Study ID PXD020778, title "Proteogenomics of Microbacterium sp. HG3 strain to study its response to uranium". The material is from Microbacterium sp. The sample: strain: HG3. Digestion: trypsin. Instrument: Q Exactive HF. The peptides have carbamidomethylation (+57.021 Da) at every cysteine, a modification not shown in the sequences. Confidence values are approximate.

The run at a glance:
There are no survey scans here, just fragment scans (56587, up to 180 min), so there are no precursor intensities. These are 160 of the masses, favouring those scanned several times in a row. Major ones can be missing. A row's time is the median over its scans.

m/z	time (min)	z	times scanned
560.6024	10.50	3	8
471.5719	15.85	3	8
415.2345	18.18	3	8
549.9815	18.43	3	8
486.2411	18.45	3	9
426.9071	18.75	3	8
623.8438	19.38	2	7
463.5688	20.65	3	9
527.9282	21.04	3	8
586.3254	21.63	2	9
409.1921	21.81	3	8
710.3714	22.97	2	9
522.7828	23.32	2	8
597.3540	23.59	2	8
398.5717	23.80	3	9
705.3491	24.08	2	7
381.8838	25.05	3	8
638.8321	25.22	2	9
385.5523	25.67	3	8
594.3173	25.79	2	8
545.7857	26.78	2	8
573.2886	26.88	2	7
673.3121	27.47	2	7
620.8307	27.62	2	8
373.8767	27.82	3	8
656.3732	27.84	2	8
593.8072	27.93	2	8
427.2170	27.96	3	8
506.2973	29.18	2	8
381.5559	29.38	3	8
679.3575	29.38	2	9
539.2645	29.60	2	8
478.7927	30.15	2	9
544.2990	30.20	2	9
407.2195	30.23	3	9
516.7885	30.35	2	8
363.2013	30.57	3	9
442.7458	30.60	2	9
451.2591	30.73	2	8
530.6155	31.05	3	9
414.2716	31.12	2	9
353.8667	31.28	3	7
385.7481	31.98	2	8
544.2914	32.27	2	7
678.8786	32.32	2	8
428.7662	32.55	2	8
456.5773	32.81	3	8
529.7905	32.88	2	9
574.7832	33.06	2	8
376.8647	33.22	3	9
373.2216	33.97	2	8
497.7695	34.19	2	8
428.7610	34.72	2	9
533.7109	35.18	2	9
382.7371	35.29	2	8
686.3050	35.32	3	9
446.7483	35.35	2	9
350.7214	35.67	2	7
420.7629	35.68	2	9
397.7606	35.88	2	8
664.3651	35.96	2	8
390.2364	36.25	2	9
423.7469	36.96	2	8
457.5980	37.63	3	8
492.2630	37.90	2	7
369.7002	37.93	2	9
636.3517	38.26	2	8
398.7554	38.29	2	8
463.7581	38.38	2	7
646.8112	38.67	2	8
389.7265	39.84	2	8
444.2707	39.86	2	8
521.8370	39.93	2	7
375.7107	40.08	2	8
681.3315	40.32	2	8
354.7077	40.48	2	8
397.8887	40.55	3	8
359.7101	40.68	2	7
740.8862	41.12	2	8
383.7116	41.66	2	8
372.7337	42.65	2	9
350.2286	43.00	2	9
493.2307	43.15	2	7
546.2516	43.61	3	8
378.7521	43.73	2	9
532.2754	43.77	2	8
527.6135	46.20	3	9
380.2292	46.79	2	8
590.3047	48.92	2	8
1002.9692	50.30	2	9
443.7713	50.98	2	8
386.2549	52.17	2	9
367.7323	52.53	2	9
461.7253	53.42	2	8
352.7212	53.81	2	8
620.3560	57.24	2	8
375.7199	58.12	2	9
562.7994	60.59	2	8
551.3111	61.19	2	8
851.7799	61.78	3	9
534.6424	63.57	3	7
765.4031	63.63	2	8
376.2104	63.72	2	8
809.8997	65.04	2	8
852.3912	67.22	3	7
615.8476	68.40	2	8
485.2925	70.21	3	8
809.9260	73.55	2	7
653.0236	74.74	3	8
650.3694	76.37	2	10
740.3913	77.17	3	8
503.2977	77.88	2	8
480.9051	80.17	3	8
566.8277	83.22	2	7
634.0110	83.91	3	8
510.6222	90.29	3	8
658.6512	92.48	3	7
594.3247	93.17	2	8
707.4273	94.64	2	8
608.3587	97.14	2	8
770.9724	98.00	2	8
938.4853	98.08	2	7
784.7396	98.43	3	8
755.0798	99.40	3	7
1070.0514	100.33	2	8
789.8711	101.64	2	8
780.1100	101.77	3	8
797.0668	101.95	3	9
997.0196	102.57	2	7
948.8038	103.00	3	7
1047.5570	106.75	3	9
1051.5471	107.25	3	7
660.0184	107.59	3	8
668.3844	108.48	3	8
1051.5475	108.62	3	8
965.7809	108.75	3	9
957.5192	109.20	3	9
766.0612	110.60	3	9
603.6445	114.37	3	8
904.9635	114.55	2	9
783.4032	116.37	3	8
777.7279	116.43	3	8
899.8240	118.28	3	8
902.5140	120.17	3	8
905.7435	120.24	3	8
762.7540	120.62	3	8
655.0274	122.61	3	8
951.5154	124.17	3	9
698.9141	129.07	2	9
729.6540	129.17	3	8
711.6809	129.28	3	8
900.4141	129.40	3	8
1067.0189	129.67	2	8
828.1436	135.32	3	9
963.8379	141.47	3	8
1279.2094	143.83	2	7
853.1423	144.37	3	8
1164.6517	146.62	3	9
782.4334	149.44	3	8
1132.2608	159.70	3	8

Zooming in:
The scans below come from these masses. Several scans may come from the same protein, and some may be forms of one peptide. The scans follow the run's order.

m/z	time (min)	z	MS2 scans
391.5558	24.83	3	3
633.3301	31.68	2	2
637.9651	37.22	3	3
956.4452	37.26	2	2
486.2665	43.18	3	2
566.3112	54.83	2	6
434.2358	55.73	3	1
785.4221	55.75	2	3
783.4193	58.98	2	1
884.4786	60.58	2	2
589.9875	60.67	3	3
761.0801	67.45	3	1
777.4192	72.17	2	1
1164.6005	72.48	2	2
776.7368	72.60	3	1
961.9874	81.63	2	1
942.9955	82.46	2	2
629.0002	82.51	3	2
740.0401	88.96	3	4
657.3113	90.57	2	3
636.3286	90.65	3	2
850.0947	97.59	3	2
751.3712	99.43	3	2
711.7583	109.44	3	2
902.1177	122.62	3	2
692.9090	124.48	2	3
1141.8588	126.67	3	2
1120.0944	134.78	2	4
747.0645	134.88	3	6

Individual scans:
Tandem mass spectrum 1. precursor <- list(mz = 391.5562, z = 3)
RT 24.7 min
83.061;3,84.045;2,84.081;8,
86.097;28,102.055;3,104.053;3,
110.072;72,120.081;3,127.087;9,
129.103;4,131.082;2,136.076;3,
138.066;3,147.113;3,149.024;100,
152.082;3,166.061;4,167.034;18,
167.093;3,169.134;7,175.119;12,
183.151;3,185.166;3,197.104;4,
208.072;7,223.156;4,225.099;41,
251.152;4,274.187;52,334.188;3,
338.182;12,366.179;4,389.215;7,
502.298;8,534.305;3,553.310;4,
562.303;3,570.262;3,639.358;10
Peptide: SHIPVHLDVR (firm, 99%)
Protein: Histidine kinase (NMQ05_00045, A0ACD4B612, Microbacterium maritypicum)
Peak identities: 110.072 [immonium H], 274.187 [y2], 225.099 [b2], 86.097 [immonium L/I], 175.119 [y1], 338.182 [b3], 639.358 [y5], 502.298 [y4], 389.215 [y3], 197.104 [a2], 223.156 [internal HI-CO], 251.152 [internal HI], 366.179 [internal HLD], 562.303 [internal PVHLD], 334.188 [internal PVH], 534.305 [b5]

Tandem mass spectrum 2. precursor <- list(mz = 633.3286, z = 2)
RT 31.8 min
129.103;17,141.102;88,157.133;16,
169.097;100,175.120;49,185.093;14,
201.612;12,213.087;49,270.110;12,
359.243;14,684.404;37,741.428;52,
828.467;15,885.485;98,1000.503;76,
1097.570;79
Peptide: PAPDGSGPVELAR (firm, 99%)
Protein: Proline--tRNA ligase (NMQ05_10590, A0ACD4B1R3, Microbacterium maritypicum)
Peak identities: 169.097 [b2], 885.485 [y9], 141.102 [a2], 1097.570 [y11], 1000.503 [y10], 741.428 [y7], 213.087 [internal PD], 175.120 [y1], 684.404 [y6], 828.467 [y8], 185.093 [internal PD-CO], 359.243 [y3], 270.110 [internal PDG]

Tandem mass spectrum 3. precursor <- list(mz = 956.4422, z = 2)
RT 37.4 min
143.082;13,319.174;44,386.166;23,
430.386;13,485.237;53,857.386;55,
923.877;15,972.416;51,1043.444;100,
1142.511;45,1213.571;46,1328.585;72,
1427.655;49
Peptide: AAVDGAVDAVADGASAHDSGR (good, 90%)
Peak identities: 1043.444 [y11], 1328.585 [y14], 857.386 [y9], 485.237 [b6], 972.416 [y10], 1427.655 [y15], 1142.511 [y12], 319.174 [y3], 143.082 [b2]

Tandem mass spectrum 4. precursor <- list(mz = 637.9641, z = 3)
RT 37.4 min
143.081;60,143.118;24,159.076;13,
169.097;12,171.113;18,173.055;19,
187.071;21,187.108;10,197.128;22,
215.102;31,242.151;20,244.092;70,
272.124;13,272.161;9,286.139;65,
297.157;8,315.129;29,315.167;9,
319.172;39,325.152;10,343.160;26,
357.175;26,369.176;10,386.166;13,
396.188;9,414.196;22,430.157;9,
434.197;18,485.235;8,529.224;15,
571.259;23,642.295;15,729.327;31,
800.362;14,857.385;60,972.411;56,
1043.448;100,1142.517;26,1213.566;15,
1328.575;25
The same neutral mass as scan 3, at another charge and at about the same time. Recurring here: that scan's b2, b6, y3, y9, y10, y11, y12 and y14.
Peptide: AAVDGAVDAVADGASAHDSGR (firm, 99%)
Peak identities: 1043.448 [y11], 244.092 [internal DGA], 286.139 [internal AVD], 143.081 [b2], 857.385 [y9], 972.411 [y10], 319.172 [y3], 215.102 [internal VD], 729.327 [y7], 315.129 [internal ADGA], 343.160 [internal AVDG], 1142.517 [y12], 357.175 [b4], 1328.575 [y14], 143.118 [internal AV-CO], 571.259 [y5], 414.196 [b5], 187.071 [internal DA], 242.151 [b3], 173.055 [internal DG], 434.197 [y4], 171.113 [internal AV], 642.295 [y6], 800.362 [y8], 272.124 [internal VDG], 159.076 [internal AS], 187.108 [internal VD-CO], 396.188 [b5-H2O], 485.235 [b6]

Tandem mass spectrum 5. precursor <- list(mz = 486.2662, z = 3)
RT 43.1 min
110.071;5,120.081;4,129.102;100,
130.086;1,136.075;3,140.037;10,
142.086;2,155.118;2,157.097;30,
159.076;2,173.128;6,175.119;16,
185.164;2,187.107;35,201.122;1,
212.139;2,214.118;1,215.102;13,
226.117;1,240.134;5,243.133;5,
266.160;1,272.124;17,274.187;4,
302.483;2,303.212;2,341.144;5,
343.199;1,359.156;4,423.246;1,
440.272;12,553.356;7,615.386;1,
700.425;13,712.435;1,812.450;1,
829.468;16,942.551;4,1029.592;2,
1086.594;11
Peptide: GVDVGSIEFIHKR (good, 90%)
Protein: ABC transporter ATP-binding protein (NMQ05_06235, A0ACD4B9D9, Microbacterium maritypicum)
Peak identities: 129.102 [a2], 187.107 [internal VD-CO], 157.097 [b2], 272.124 [b3], 829.468 [y6], 175.119 [y1], 215.102 [internal VD], 700.425 [y5], 440.272 [y3], 1086.594 [y9], 553.356 [y4], 173.128 [internal SI-CO], 110.071 [immonium H], 243.133 [internal IE], 120.081 [immonium F], 359.156 [internal DVGS], 942.551 [y7], 303.212 [y2], 1029.592 [y8], 201.122 [internal SI], 423.246 [y3-NH3], 266.160 [internal HK]

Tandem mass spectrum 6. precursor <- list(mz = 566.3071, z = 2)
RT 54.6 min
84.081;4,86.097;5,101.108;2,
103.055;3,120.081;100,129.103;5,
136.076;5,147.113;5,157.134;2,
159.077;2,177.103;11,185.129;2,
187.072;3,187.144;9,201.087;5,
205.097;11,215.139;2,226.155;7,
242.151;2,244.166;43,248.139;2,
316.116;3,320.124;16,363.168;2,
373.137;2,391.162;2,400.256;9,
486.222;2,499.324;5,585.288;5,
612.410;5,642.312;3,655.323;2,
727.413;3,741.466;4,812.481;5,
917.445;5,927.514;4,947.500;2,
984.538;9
Peptide: FGDAELVGVPK (firm, 99%)
Protein: Proline--tRNA ligase (NMQ05_10590, A0ACD4B1R3, Microbacterium maritypicum)
Peak identities: 120.081 [immonium F], 244.166 [y2], 320.124 [b3], 205.097 [b2], 177.103 [a2], 400.256 [y4], 984.538 [y10], 226.155 [y2-H2O], 129.103 [y1-H2O], 147.113 [y1], 612.410 [y6], 86.097 [immonium L/I], 499.324 [y5], 201.087 [internal AE], 812.481 [y8], 927.514 [y9], 84.081 [immonium K-NH3], 316.116 [internal DAE], 187.072 [internal DA], 159.077 [internal DA-CO], 373.137 [internal GDAE], 363.168 [a4], 391.162 [b4], 101.108 [immonium K]

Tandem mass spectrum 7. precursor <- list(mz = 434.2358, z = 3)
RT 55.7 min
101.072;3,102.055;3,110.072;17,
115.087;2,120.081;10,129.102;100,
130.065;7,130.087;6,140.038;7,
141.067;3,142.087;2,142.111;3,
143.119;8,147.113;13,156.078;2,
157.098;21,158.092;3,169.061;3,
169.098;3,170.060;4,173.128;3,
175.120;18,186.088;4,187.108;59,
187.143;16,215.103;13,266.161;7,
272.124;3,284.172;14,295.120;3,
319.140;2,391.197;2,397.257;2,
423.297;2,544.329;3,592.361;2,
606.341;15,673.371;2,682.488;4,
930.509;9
Relative to scan 5, the neutral mass is about 156.09 Da lighter. Recurring here: scan 5's b2 and b3. Moved by the same mass: that scan's y4 to 397.257 (y3 here), y5 to 544.329 (y4 here), y6 to 673.371 (y5 here), y9 to 930.509 (y8 here).
Peptide: GVDVGSIEFIHK (firm, 99%)
Protein: ABC transporter ATP-binding protein (NMQ05_06235, A0ACD4B9D9, Microbacterium maritypicum)
Peak identities: 129.102 [a2], 187.108 [internal VD-CO], 157.098 [b2], 110.072 [immonium H], 284.172 [y2], 215.103 [internal VD], 147.113 [y1], 120.081 [immonium F], 930.509 [y8], 266.161 [y2-H2O], 130.087 [y1-NH3], 272.124 [b3], 544.329 [y4], 102.055 [immonium E], 397.257 [y3], 673.371 [y5]

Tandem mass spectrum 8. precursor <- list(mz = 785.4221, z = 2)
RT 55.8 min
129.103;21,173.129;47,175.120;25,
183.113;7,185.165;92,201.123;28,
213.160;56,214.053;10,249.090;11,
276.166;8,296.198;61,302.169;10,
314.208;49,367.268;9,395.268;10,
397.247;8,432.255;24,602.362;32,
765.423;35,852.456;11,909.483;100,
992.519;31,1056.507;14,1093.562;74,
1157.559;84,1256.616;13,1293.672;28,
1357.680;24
Peptide: LVTVTM(+15.99)GSYGIGVTR (firm, 99%)
Protein: Proline--tRNA ligase (NMQ05_10590, A0ACD4B1R3, Microbacterium maritypicum)
Peak identities: 909.483 [y9], 185.165 [a2], 1157.559 [y11], 1093.562 [y11-CH4SO], 296.198 [b3-H2O], 213.160 [b2], 314.208 [b3], 173.129 [internal VT-CO], 765.423 [y7], 602.362 [y6], 992.519 [y10-CH4SO], 201.123 [internal VT], 1293.672 [y13-CH4SO], 175.120 [y1], 432.255 [y4], 1357.680 [y13], 1056.507 [y10], 1256.616 [y12], 852.456 [y8], 249.090 [internal TM(+15.99)], 302.169 [internal TVT], 395.268 [b4-H2O], 276.166 [y2], 183.113 [internal VT-H2O]

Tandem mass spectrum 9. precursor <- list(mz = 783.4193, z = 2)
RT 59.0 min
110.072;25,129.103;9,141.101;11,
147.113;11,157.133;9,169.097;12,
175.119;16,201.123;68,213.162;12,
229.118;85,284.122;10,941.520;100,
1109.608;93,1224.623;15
Peptide: DLIDPAPGATAQGIAR (good, 90%)
Peak identities: 941.520 [y10], 1109.608 [y12], 229.118 [b2], 201.123 [a2], 175.119 [y1], 1224.623 [y13], 169.097 [internal PA], 141.101 [internal PA-CO], 284.122 [internal DPA]

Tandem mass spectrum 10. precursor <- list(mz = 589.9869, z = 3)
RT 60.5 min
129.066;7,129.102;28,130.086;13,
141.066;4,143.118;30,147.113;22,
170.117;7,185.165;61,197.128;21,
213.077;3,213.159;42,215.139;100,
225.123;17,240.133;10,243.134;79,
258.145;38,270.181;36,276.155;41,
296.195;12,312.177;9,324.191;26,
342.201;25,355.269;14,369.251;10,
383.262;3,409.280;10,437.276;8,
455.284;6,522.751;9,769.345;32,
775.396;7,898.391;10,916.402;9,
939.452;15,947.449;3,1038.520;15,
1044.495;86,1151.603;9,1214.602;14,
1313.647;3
Peptide: ELVIVGIPGDREVDEK (firm, 99%)
Protein: Proline--tRNA ligase (NMQ05_10590, A0ACD4B1R3, Microbacterium maritypicum)
Peak identities: 215.139 [a2], 1044.495 [y9], 243.134 [b2], 185.165 [internal LV-CO], 213.159 [internal LV], 276.155 [y2], 258.145 [y2-H2O], 270.181 [internal IVG], 129.102 [y1-H2O], 324.191 [b3-H2O], 342.201 [b3], 147.113 [y1], 225.123 [b2-H2O], 1214.602 [y11], 130.086 [y1-NH3], 369.251 [internal VIVG], 522.751 [y9++], 437.276 [b4-H2O], 775.396 [y6], 455.284 [b4], 947.449 [y8], 383.262 [internal IVGI]

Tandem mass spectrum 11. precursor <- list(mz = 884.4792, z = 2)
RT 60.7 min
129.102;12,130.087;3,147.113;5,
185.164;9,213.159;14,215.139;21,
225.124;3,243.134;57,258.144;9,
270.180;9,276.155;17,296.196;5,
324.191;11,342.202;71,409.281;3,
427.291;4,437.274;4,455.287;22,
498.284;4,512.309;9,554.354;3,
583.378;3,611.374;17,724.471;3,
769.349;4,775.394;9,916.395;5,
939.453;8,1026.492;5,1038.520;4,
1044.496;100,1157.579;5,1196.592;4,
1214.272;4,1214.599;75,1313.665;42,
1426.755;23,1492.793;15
The same neutral mass as scan 10, in a different charge state and at about the same time. The peaks in common include that scan's b2, b3, b4, y1, y2, y6, y9 and y11.
Peptide: ELVIVGIPGDREVDEK (firm, 99%)
Protein: Proline--tRNA ligase (NMQ05_10590, A0ACD4B1R3, Microbacterium maritypicum)
Peak identities: 1044.496 [y9], 1214.599 [y11], 342.202 [b3], 243.134 [b2], 1313.665 [y12], 1426.755 [y13], 455.287 [b4], 215.139 [a2], 276.155 [y2], 611.374 [b6], 1492.793 [b14], 213.159 [internal LV], 129.102 [y1-H2O], 324.191 [b3-H2O], 270.180 [internal IVG], 775.394 [y6], 185.164 [internal LV-CO], 258.144 [y2-H2O], 1157.579 [y10], 1026.492 [y9-H2O], 147.113 [y1], 437.274 [b4-H2O], 427.291 [a4], 1196.592 [y11-H2O], 583.378 [a6], 130.087 [y1-NH3], 554.354 [b5], 225.124 [b2-H2O]

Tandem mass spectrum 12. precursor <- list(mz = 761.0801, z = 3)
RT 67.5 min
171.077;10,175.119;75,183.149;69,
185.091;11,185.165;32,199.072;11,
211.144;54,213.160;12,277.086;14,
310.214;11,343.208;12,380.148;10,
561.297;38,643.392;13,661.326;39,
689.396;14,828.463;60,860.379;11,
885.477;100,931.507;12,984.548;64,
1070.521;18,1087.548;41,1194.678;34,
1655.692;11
Peptide: QGVAEHPSAPIPIVGPGIGESIR (good, 90%)
Peak identities: 885.477 [y9], 175.119 [y1], 183.149 [internal PI-CO], 984.548 [y10], 828.463 [y8], 211.144 [internal PI], 1087.548 [b11], 561.297 [y5], 1194.678 [y12], 185.165 [internal IV-CO], 1070.521 [b11-NH3], 213.160 [internal IV], 860.379 [b9-NH3], 310.214 [internal PIV], 185.091 [internal PS]

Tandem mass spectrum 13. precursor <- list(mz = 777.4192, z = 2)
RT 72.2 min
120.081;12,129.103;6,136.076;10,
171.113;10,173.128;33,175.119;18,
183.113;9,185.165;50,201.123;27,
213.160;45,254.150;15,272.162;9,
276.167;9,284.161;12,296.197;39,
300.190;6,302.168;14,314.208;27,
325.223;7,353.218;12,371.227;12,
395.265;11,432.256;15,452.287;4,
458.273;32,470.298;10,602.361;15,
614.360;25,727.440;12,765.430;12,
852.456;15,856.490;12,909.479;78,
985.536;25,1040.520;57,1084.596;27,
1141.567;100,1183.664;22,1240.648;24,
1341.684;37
Against scan 8, this peptide measures about 16.01 Da lighter. The peaks in common include scan 8's b3, y1, y2, y4, y6, y7, y8 and y9. Moved by the same mass: that scan's y10 to 1040.520, y11 to 1141.567, y13 to 1341.684.
Peptide: LVTVTMGSYGIGVTR (firm, 99%)
Protein: Proline--tRNA ligase (NMQ05_10590, A0ACD4B1R3, Microbacterium maritypicum)
Peak identities: 1141.567 [y11], 909.479 [y9], 1040.520 [y10], 185.165 [a2], 213.160 [b2], 296.197 [b3-H2O], 1341.684 [y13], 173.128 [internal VT-CO], 314.208 [b3], 201.123 [internal VT], 175.119 [y1], 432.256 [y4], 602.361 [y6], 852.456 [y8], 765.430 [y7], 395.265 [b4-H2O], 136.076 [immonium Y], 183.113 [internal VT-H2O], 276.167 [y2], 300.190 [internal VTV]
Looks chimeric with: VATVVVEELGVPVSR, 2+, precursor 777.45. Ions: 171.113 [b2], 272.162 [b3], 371.227 [b4], 458.273 [y4], 470.298 [b5], 614.360 [y6], 856.490 [y8], 985.536 [y9], 1084.596 [y10], 1183.664 [y11]

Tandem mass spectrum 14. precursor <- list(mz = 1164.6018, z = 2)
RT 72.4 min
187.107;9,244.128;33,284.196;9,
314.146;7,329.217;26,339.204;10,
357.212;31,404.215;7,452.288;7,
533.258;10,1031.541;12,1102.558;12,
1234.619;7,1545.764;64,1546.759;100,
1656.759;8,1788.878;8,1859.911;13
Peptide: SVGIIANQPSQMAGTLNIEAGEK (good, 90%)
Protein: Acyl-CoA carboxylase subunit beta (PWF71_05670, A0AAJ5VDB9, Microbacterium maritypicum)
Peak identities: 1546.759 [y15 isotope], 1545.764 [y15], 244.128 [b3], 357.212 [b4], 329.217 [a4], 1031.541 [y10], 1102.558 [y11], 339.204 [b4-H2O], 533.258 [y5], 187.107 [b2], 284.196 [internal GII], 1656.759 [y16-NH3], 452.288 [b5-H2O], 314.146 [internal ANQ], 404.215 [y4]

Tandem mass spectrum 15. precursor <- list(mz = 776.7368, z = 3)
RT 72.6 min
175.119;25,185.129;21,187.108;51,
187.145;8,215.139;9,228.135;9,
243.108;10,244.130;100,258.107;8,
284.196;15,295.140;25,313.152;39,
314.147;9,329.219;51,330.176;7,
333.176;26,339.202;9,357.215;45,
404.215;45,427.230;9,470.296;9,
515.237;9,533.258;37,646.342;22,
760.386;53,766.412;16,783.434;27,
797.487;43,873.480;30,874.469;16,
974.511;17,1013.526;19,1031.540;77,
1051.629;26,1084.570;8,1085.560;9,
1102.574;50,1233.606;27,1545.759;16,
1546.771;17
The same neutral mass as scan 14, at another charge and at about the same time. The peaks in common include that scan's b2, b3, b4, y4, y5, y10, y11 and y15.
Peptide: SVGIIANQPSQMAGTLNIEAGEK (firm, 99%)
Protein: Acyl-CoA carboxylase subunit beta (PWF71_05670, A0AAJ5VDB9, Microbacterium maritypicum)
Peak identities: 244.130 [b3], 1031.540 [y10], 760.386 [y7], 187.108 [b2], 329.219 [a4], 1102.574 [y11], 404.215 [y4], 357.215 [b4], 313.152 [internal QPS], 533.258 [y5], 1233.606 [y12], 783.434 [b8], 333.176 [y3], 295.140 [internal QPS-H2O], 646.342 [y6], 185.129 [internal IA], 1013.526 [y10-H2O], 1546.771 [y15 isotope], 974.511 [y9], 766.412 [b8-NH3], 1545.759 [y15], 284.196 [internal GII], 243.108 [internal NQ], 470.296 [b5], 339.202 [b4-H2O], 314.147 [internal ANQ], 1085.560 [y11-NH3], 427.230 [internal IANQ], 228.135 [internal LN], 215.139 [internal TL], 258.107 [internal EAG], 187.145 [internal TL-CO], 1084.570 [y11-H2O]

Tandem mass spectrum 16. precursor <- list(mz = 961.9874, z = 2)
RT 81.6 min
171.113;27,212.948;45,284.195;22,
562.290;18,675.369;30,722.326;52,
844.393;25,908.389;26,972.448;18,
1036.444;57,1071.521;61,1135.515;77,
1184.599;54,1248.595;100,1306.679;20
Peptide: LGLEYVIVQADAGAM(+15.99)GGSR (good, 90%)
Protein: Proline--tRNA ligase (NMQ05_10590, A0ACD4B1R3, Microbacterium maritypicum)
Peak identities: 1248.595 [y13], 1135.515 [y12], 1071.521 [y12-CH4SO], 1036.444 [y11], 1184.599 [y13-CH4SO], 722.326 [y8], 675.369 [b6], 171.113 [b2], 908.389 [y10], 844.393 [y10-CH4SO], 284.195 [b3], 972.448 [y11-CH4SO]

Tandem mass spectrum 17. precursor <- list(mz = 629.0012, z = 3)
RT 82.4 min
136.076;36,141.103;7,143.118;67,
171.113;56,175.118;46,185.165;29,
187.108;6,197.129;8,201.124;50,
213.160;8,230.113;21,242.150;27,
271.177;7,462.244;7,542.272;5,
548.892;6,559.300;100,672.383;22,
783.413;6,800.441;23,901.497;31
Peptide: AVAAGVDADTLTQIPTWR (good, 90%)
Peak identities: 559.300 [y4], 143.118 [a2], 171.113 [b2], 175.118 [y1], 901.497 [y7], 242.150 [b3], 800.441 [y6], 672.383 [y5], 230.113 [internal TQ], 462.244 [y3], 783.413 [y6-NH3], 542.272 [y4-NH3]

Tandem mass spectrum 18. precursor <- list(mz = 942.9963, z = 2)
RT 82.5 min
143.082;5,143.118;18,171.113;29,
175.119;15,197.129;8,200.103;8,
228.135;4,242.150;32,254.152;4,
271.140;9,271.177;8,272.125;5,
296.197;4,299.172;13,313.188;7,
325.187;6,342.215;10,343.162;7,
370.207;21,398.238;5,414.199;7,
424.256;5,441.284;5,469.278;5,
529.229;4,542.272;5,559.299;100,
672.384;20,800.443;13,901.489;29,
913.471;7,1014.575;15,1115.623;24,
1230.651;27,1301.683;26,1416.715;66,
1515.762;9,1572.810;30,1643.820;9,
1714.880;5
Same neutral mass as scan 17, at another charge and at about the same time. Recurring here: that scan's b2, b3, y1, y4, y5, y6 and y7.
Peptide: AVAAGVDADTLTQIPTWR (firm, 99%)
Peak identities: 559.299 [y4], 1416.715 [y12], 242.150 [b3], 1572.810 [y14], 901.489 [y7], 171.113 [b2], 1230.651 [y10], 1301.683 [y11], 1115.623 [y9], 370.207 [b5], 672.384 [y5], 143.118 [a2], 1014.575 [y8], 175.119 [y1], 800.443 [y6], 299.172 [internal VAAG], 342.215 [a5], 200.103 [internal AAG], 343.162 [internal AGVD], 313.188 [b4], 1714.880 [y16], 469.278 [b6], 441.284 [a6], 542.272 [y4-NH3], 143.082 [internal AA], 272.125 [internal GVD], 228.135 [internal AGV]

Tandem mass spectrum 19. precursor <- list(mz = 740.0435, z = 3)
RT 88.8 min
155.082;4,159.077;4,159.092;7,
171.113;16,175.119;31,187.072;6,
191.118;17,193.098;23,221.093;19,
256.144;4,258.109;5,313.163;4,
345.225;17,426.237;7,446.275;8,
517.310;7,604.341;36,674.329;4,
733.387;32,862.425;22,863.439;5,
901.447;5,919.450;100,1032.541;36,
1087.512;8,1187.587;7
Peptide: GYIGPWSPTGAVLGEESATGIR (firm, 99%)
Protein: Proline--tRNA ligase (NMQ05_10590, A0ACD4B1R3, Microbacterium maritypicum)
Peak identities: 919.450 [y9], 604.341 [y6], 1032.541 [y10], 733.387 [y7], 175.119 [y1], 193.098 [a2], 862.425 [y8], 221.093 [b2], 345.225 [y3], 171.113 [internal IG], 446.275 [y4], 1087.512 [b11], 426.237 [internal PTGAV], 159.092 [immonium W], 517.310 [y5], 187.072 [internal GE], 901.447 [y9-H2O], 155.082 [internal GP], 159.077 [internal TG], 674.329 [b6]

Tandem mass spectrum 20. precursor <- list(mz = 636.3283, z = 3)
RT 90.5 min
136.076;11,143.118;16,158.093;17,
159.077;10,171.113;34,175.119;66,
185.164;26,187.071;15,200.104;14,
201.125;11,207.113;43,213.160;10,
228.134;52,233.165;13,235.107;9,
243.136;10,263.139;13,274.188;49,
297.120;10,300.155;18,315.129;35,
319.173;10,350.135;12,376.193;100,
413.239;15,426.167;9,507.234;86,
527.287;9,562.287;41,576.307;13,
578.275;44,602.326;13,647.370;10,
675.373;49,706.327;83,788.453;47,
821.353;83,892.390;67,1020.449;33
Against scan 16, this peptide measures about 16.00 Da lighter. The peaks in common include scan 16's b2 and b6. Moved by the same mass: that scan's y8 to 706.327, y10 to 892.390, y11 to 1020.449.
Peptide: LGLEYVIVQADAGAMGGSR (firm, 98%)
Protein: Proline--tRNA ligase (NMQ05_10590, A0ACD4B1R3, Microbacterium maritypicum)
Peak identities: 376.193 [y4], 507.234 [y5], 821.353 [y9], 706.327 [y8], 892.390 [y10], 175.119 [y1], 228.134 [internal VQ], 675.373 [b6], 788.453 [b7], 578.275 [y6], 315.129 [internal QAD], 171.113 [b2], 1020.449 [y11], 185.164 [internal VI-CO], 300.155 [internal GLE], 158.093 [y1-NH3], 143.118 [a2], 413.239 [b4], 187.071 [internal AD], 200.104 [internal QA], 576.307 [b5], 263.139 [internal YV], 136.076 [immonium Y], 243.136 [internal LE], 213.160 [internal VI], 159.077 [internal AD-CO], 319.173 [y3]

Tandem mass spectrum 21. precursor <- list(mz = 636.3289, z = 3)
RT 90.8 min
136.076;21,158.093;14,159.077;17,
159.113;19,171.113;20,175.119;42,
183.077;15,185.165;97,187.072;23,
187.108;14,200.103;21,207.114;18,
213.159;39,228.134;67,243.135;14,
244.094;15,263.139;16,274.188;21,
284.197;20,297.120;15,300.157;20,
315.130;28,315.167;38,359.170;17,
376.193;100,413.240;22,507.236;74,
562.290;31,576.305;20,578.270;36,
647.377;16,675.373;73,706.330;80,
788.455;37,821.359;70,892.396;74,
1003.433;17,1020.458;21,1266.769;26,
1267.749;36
The same precursor as scan 20 and at about the same time. Recurring here: scan 20's y1, y4, y5, y6, y8, y9, y10 and y11.
Peptide: LGLEYVIVQADAGAMGGSR (firm, 99%)
Protein: Proline--tRNA ligase (NMQ05_10590, A0ACD4B1R3, Microbacterium maritypicum)
Peak identities: 376.193 [y4], 185.165 [internal VI-CO], 706.330 [y8], 507.236 [y5], 892.396 [y10], 675.373 [b6], 821.359 [y9], 228.134 [internal VQ], 175.119 [y1], 213.159 [internal VI], 788.455 [b7], 578.270 [y6], 315.130 [internal QAD], 187.072 [internal AD], 413.240 [b4], 136.076 [immonium Y], 200.103 [internal QA], 1020.458 [y11], 171.113 [b2], 284.197 [b3], 300.157 [internal GLE], 576.305 [b5], 1003.433 [y11-NH3], 159.077 [internal AD-CO], 359.170 [y4-NH3], 647.377 [a6], 263.139 [internal YV], 244.094 [internal DAG], 243.135 [internal LE], 158.093 [y1-NH3]

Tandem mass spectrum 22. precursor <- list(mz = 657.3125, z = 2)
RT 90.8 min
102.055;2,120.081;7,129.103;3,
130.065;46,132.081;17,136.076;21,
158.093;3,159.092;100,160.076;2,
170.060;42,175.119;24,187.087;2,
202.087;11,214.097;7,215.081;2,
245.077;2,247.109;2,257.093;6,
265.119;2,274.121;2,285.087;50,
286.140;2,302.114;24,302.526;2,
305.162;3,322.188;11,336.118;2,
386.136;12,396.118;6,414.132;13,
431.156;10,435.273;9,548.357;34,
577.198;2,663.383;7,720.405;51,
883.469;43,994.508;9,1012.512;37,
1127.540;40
Peptide: WDEYGDLLFR (firm, 99%)
Protein: Proline--tRNA ligase (NMQ05_10590, A0ACD4B1R3, Microbacterium maritypicum)
Peak identities: 159.092 [immonium W], 720.405 [y6], 883.469 [y7], 1127.540 [y9], 1012.512 [y8], 548.357 [y4], 175.119 [y1], 302.114 [b2], 136.076 [immonium Y], 322.188 [y2], 431.156 [b3], 994.508 [y8-H2O], 435.273 [y3], 120.081 [immonium F], 663.383 [y5], 305.162 [y2-NH3], 158.093 [y1-NH3], 274.121 [a2], 245.077 [internal DE], 286.140 [internal GDL], 102.055 [immonium E], 336.118 [internal YGD]

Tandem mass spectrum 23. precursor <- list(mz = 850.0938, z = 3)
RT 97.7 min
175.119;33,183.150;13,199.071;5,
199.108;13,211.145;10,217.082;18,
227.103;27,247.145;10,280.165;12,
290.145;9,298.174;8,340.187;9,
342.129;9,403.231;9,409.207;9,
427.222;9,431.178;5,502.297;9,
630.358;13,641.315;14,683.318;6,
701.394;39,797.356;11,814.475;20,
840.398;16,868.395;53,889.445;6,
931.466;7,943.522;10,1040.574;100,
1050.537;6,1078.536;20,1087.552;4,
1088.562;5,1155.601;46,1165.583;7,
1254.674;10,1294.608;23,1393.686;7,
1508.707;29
Peptide: TDRYFNAPLSEVDPEIAQVLDR (firm, 99%)
Peak identities: 1040.574 [y9], 868.395 [b7], 1155.601 [y10], 701.394 [y6], 175.119 [y1], 1508.707 [b13], 227.103 [internal PE], 1294.608 [b11], 1078.536 [b9], 814.475 [y7], 217.082 [b2], 840.398 [a7], 641.315 [internal PLSEVD], 199.108 [internal PE-CO], 183.150 [internal PL-CO], 630.358 [y5], 280.165 [internal PLS-H2O], 797.356 [b6], 943.522 [y8], 211.145 [internal PL], 1254.674 [y11], 342.129 [internal DPE], 502.297 [y4], 403.231 [y3], 427.222 [internal PLSE], 290.145 [y2], 340.187 [internal PEI], 298.174 [internal PLS], 1393.686 [b12], 1050.537 [a9], 683.318 [b5], 199.071 [b2-H2O], 1088.562 [y19++], 431.178 [internal SEVD]

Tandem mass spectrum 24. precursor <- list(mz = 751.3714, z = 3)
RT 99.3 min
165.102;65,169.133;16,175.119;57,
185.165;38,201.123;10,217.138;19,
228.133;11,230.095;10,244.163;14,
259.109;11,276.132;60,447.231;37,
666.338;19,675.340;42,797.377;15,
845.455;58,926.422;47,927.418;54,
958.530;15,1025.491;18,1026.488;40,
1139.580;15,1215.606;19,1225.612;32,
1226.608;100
Peptide: IMEFALAGGM(+15.99)PCIGILDSGGAR (speculative, 30%); IM(+15.99)EFALAGGMPCIGILDSGGAR (speculative, 30%); IM(+15.99)EFAIAGGMPCIGILDSGGAR (speculative, 30%)
Protein: Acyl-CoA carboxylase subunit beta (PWF71_05670, A0AAJ5VDB9, Microbacterium maritypicum)
Peak identities, assuming the first: 845.455 [y9], 175.119 [y1], 675.340 [y7], 447.231 [y5], 1215.606 [y12], 217.138 [a2], 958.530 [y10]
Looks chimeric with: FQSLVEMGMGFVR, 2+, precursor 750.87. Ions: 276.132 [b2], 666.338 [y6], 797.377 [y7], 926.422 [y8], 1025.491 [y9], 1225.612 [y11]

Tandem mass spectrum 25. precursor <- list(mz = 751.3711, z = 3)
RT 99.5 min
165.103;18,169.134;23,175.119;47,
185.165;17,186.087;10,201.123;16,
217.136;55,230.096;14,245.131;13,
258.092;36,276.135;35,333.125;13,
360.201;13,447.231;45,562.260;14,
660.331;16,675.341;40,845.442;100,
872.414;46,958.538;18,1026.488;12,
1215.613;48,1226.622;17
Peptide: IMEFALAGGM(+15.99)PCIGILDSGGAR (tentative, 45%); IMEFAIAGGM(+15.99)PCIGILDSGGAR (tentative, 45%)
The I/L forms fit the peaks equally well.
Protein: Acyl-CoA carboxylase subunit beta (PWF71_05670, A0AAJ5VDB9, Microbacterium maritypicum)
Peak identities, assuming the first: 845.442 [y9], 217.136 [a2], 1215.613 [y12], 175.119 [y1], 447.231 [y5], 675.341 [y7], 258.092 [internal PC], 958.538 [y10], 562.260 [y6], 230.096 [internal PC-CO], 360.201 [y4], 333.125 [internal AGGM(+15.99)], 245.131 [b2], 186.087 [internal AGG]

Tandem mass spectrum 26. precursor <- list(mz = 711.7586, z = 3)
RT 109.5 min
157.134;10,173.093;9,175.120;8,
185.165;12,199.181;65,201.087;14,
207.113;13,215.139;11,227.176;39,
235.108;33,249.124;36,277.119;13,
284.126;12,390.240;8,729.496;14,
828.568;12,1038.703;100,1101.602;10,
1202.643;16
Peptide: LLYAYAEATVPLVTVILRK (good, 90%)
Protein: Acyl-CoA carboxylase subunit beta (PWF71_05670, A0AAJ5VDB9, Microbacterium maritypicum)
Peak identities: 1038.703 [y9], 199.181 [a2], 227.176 [b2], 235.108 [internal YA], 729.496 [y6], 201.087 [internal AE], 207.113 [internal YA-CO], 828.568 [y7], 173.093 [internal AT], 390.240 [b3]

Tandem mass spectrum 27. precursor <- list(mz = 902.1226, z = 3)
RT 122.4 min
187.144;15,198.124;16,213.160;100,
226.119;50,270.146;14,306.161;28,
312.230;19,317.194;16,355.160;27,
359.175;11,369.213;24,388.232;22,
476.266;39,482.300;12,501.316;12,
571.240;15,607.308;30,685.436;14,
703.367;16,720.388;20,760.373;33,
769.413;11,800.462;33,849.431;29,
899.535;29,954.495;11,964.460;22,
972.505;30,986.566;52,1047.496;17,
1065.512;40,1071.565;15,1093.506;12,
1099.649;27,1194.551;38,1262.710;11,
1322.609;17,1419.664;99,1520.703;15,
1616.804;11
Peptide: VLVFDEPTAVLTPQETDELMGIMR (firm, 99%)
Protein: a variant or close relative of ABC transporter ATP-binding protein (NMQ05_06235, A0ACD4B9D9, Microbacterium maritypicum)
Peak identities: 213.160 [b2], 1419.664 [y12], 226.119 [internal PQ], 1065.512 [y9], 476.266 [y4], 1194.551 [y10], 607.308 [y5], 972.505 [b9], 849.431 [y7], 306.161 [y2], 355.160 [internal PQE], 369.213 [internal PTAV], 964.460 [y8], 720.388 [y6], 312.230 [b3], 1322.609 [y11], 1047.496 [y9-H2O], 703.367 [b6], 198.124 [internal PQ-CO], 1071.565 [b10], 1520.703 [y13], 571.240 [internal PQETD], 270.146 [internal PTA], 482.300 [internal PTAVL], 954.495 [b9-H2O]
Looks chimeric with: LADEAVGLGGSTAAETYLSVDALLAAAR, 3+, precursor 902.47. Ions: 317.194 [y3], 388.232 [y4], 501.316 [y5], 685.436 [y7], 769.413 [b8], 800.462 [y8], 899.535 [y9], 986.566 [y10], 1099.649 [y11], 1262.710 [y12]

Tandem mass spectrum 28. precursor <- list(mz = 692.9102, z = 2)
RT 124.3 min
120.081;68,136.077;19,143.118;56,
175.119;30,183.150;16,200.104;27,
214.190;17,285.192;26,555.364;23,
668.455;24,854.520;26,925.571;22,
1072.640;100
Peptide: AAGIFAWLPLGLR (firm, 99%)
Protein: Proline--tRNA ligase (NMQ05_10590, A0ACD4B1R3, Microbacterium maritypicum)
Peak identities: 1072.640 [y9], 120.081 [immonium F], 175.119 [y1], 200.104 [b3], 854.520 [y7], 668.455 [y6], 555.364 [y5], 925.571 [y8]

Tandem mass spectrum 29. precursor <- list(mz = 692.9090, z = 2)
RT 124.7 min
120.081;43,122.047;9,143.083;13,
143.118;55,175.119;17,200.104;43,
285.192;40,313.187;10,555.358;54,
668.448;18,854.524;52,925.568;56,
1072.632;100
Same precursor as scan 28 and at about the same time. Recurring here: that scan's b3, y1, y5, y6, y7, y8 and y9.
Peptide: AAGIFAWLPLGLR (firm, 99%)
Protein: Proline--tRNA ligase (NMQ05_10590, A0ACD4B1R3, Microbacterium maritypicum)
Peak identities: 1072.632 [y9], 925.568 [y8], 555.358 [y5], 854.524 [y7], 200.104 [b3], 120.081 [immonium F], 285.192 [a4], 668.448 [y6], 175.119 [y1], 143.083 [b2], 313.187 [b4]

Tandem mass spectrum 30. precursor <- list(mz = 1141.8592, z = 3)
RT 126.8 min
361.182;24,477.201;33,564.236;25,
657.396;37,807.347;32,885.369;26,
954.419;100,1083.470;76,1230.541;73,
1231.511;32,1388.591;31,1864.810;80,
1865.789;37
Peptide: TLLSFLPDNNMAELPSYESAFEFETTDADR (tentative, 60%)
Protein: Acyl-CoA carboxylase subunit beta (PWF71_05670, A0AAJ5VDB9, Microbacterium maritypicum), if the peptide is right
Peak identities: 954.419 [y8], 1864.810 [y16], 1083.470 [y9], 1230.541 [y10], 657.396 [b6-H2O], 477.201 [internal PSYE], 807.347 [y7], 1388.591 [y12], 361.182 [y3]

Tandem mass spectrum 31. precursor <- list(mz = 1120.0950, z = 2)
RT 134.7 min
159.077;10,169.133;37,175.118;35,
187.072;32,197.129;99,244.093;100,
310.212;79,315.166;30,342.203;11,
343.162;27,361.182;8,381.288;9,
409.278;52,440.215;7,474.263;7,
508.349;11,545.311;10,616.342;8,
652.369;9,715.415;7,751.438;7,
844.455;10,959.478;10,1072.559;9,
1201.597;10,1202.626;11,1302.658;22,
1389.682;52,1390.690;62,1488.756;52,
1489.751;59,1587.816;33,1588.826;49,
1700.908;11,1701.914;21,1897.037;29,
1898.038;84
Peptide: DAGVPVIVVSTELDEVAALADR (firm, 99%)
Protein: ABC transporter ATP-binding protein (NMQ05_06235, A0ACD4B9D9, Microbacterium maritypicum)
Peak identities: 244.093 [b3], 197.129 [internal VP], 310.212 [internal PVI], 1390.690 [y13 isotope], 1489.751 [y14 isotope], 1488.756 [y14], 409.278 [internal VPVI], 1389.682 [y13], 1588.826 [y15 isotope], 169.133 [internal VP-CO], 175.118 [y1], 1587.816 [y15], 187.072 [b2], 315.166 [a4], 1897.037 [y18], 343.162 [b4], 1302.658 [y12], 1701.914 [y16 isotope], 1700.908 [y16], 508.349 [internal PVIVV], 959.478 [y9], 159.077 [a2], 844.455 [y8], 545.311 [y5], 1201.597 [y11], 652.369 [b7], 1072.559 [y10], 616.342 [y6], 361.182 [y3], 474.263 [y4], 440.215 [b5], 715.415 [y7], 751.438 [b8]

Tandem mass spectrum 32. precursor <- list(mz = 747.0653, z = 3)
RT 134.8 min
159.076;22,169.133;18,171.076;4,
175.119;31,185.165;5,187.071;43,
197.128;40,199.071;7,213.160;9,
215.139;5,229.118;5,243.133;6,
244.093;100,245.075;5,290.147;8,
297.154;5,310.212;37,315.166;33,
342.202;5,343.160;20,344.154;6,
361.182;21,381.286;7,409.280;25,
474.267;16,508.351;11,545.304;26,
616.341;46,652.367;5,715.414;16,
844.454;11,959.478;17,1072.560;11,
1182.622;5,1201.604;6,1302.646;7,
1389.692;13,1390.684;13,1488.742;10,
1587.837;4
The same neutral mass as scan 31, at another charge and at about the same time. The peaks in common include scan 31's y8, y9, y10, y11, y12, y13, y14 and y15.
Peptide: DAGVPVIVVSTELDEVAALADR (firm, 99%)
Protein: ABC transporter ATP-binding protein (NMQ05_06235, A0ACD4B9D9, Microbacterium maritypicum)
Peak identities: 244.093 [b3], 616.341 [y6], 187.071 [b2], 197.128 [internal VP], 310.212 [internal PVI], 315.166 [a4], 175.119 [y1], 545.304 [y5], 409.280 [internal VPVI], 159.076 [a2], 361.182 [y3], 343.160 [b4], 169.133 [internal VP-CO], 959.478 [y9], 474.267 [y4], 715.414 [y7], 1390.684 [y13 isotope], 1389.692 [y13], 508.351 [internal PVIVV], 1072.560 [y10], 844.454 [y8], 1488.742 [y14], 213.160 [internal VI], 290.147 [y2], 1302.646 [y12], 344.154 [y3-NH3], 243.133 [internal EL], 1201.604 [y11], 185.165 [internal VI-CO], 229.118 [internal LD], 245.075 [internal DE], 215.139 [internal EL-CO], 652.367 [b7], 1587.837 [y15]

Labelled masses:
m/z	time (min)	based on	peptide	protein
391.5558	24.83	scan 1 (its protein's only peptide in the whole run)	SHIPVHLDVR	Histidine kinase (A0ACD4B612) (rests on one peptide)
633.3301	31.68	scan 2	PAPDGSGPVELAR	Proline--tRNA ligase (A0ACD4B1R3)
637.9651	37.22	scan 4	AAVDGAVDAVADGASAHDSGR	-
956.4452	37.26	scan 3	AAVDGAVDAVADGASAHDSGR	-
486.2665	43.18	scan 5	GVDVGSIEFIHKR	ABC transporter ATP-binding protein (A0ACD4B9D9)
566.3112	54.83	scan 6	FGDAELVGVPK	Proline--tRNA ligase (A0ACD4B1R3)
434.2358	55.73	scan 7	GVDVGSIEFIHK	ABC transporter ATP-binding protein (A0ACD4B9D9)
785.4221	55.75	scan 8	LVTVTM(+15.99)GSYGIGVTR	Proline--tRNA ligase (A0ACD4B1R3)
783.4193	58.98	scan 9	DLIDPAPGATAQGIAR	-
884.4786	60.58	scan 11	ELVIVGIPGDREVDEK	Proline--tRNA ligase (A0ACD4B1R3)
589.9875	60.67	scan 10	ELVIVGIPGDREVDEK	Proline--tRNA ligase (A0ACD4B1R3)
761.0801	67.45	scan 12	QGVAEHPSAPIPIVGPGIGESIR	-
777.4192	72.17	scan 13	LVTVTMGSYGIGVTR	Proline--tRNA ligase (A0ACD4B1R3)
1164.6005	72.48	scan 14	SVGIIANQPSQMAGTLNIEAGEK	Acyl-CoA carboxylase subunit beta (A0AAJ5VDB9)
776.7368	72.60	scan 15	SVGIIANQPSQMAGTLNIEAGEK	Acyl-CoA carboxylase subunit beta (A0AAJ5VDB9)
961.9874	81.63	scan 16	LGLEYVIVQADAGAM(+15.99)GGSR	Proline--tRNA ligase (A0ACD4B1R3)
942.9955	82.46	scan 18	AVAAGVDADTLTQIPTWR	-
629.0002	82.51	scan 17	AVAAGVDADTLTQIPTWR	-
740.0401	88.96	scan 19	GYIGPWSPTGAVLGEESATGIR	Proline--tRNA ligase (A0ACD4B1R3)
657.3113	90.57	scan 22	WDEYGDLLFR	Proline--tRNA ligase (A0ACD4B1R3)
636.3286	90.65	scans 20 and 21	LGLEYVIVQADAGAMGGSR	Proline--tRNA ligase (A0ACD4B1R3)
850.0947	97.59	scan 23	TDRYFNAPLSEVDPEIAQVLDR	-
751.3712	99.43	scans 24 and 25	IMEFALAGGM(+15.99)PCIGILDSGGAR (I or L uncertain)	Acyl-CoA carboxylase subunit beta (A0AAJ5VDB9)
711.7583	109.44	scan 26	LLYAYAEATVPLVTVILRK	Acyl-CoA carboxylase subunit beta (A0AAJ5VDB9)
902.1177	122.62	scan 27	VLVFDEPTAVLTPQETDELMGIMR	a variant or close relative of ABC transporter ATP-binding protein (A0ACD4B9D9)
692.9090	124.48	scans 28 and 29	AAGIFAWLPLGLR	Proline--tRNA ligase (A0ACD4B1R3)
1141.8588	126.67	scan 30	TLLSFLPDNNMAELPSYESAFEFETTDADR (uncertain)	Acyl-CoA carboxylase subunit beta (A0AAJ5VDB9), if the peptide is right
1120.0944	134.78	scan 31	DAGVPVIVVSTELDEVAALADR	ABC transporter ATP-binding protein (A0ACD4B9D9)
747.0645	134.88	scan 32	DAGVPVIVVSTELDEVAALADR	ABC transporter ATP-binding protein (A0ACD4B9D9)

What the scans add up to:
- Scans 2, 6, 8, 10, 11, 13, 16, 19, 20, 21, 22, 28 and 29: 8 peptides of Proline--tRNA ligase (NMQ05_10590, A0ACD4B1R3, Microbacterium maritypicum). These scans cover residues 38-50, 88-97, 190-208, 300-315, 343-364, 413-425, 454-468 and 537-547 of its 585 residues.
- Scans 5, 7, 27, 31 and 32: 4 peptides of ABC transporter ATP-binding protein (NMQ05_06235, A0ACD4B9D9, Microbacterium maritypicum) or of its close relatives.
- Scans 14, 15, 24, 25 and 26: 3 peptides of Acyl-CoA carboxylase subunit beta (PWF71_05670, A0AAJ5VDB9, Microbacterium maritypicum). These scans cover residues 123-144, 332-354 and 396-414 of its 532 residues. Scan 30 may belong here too.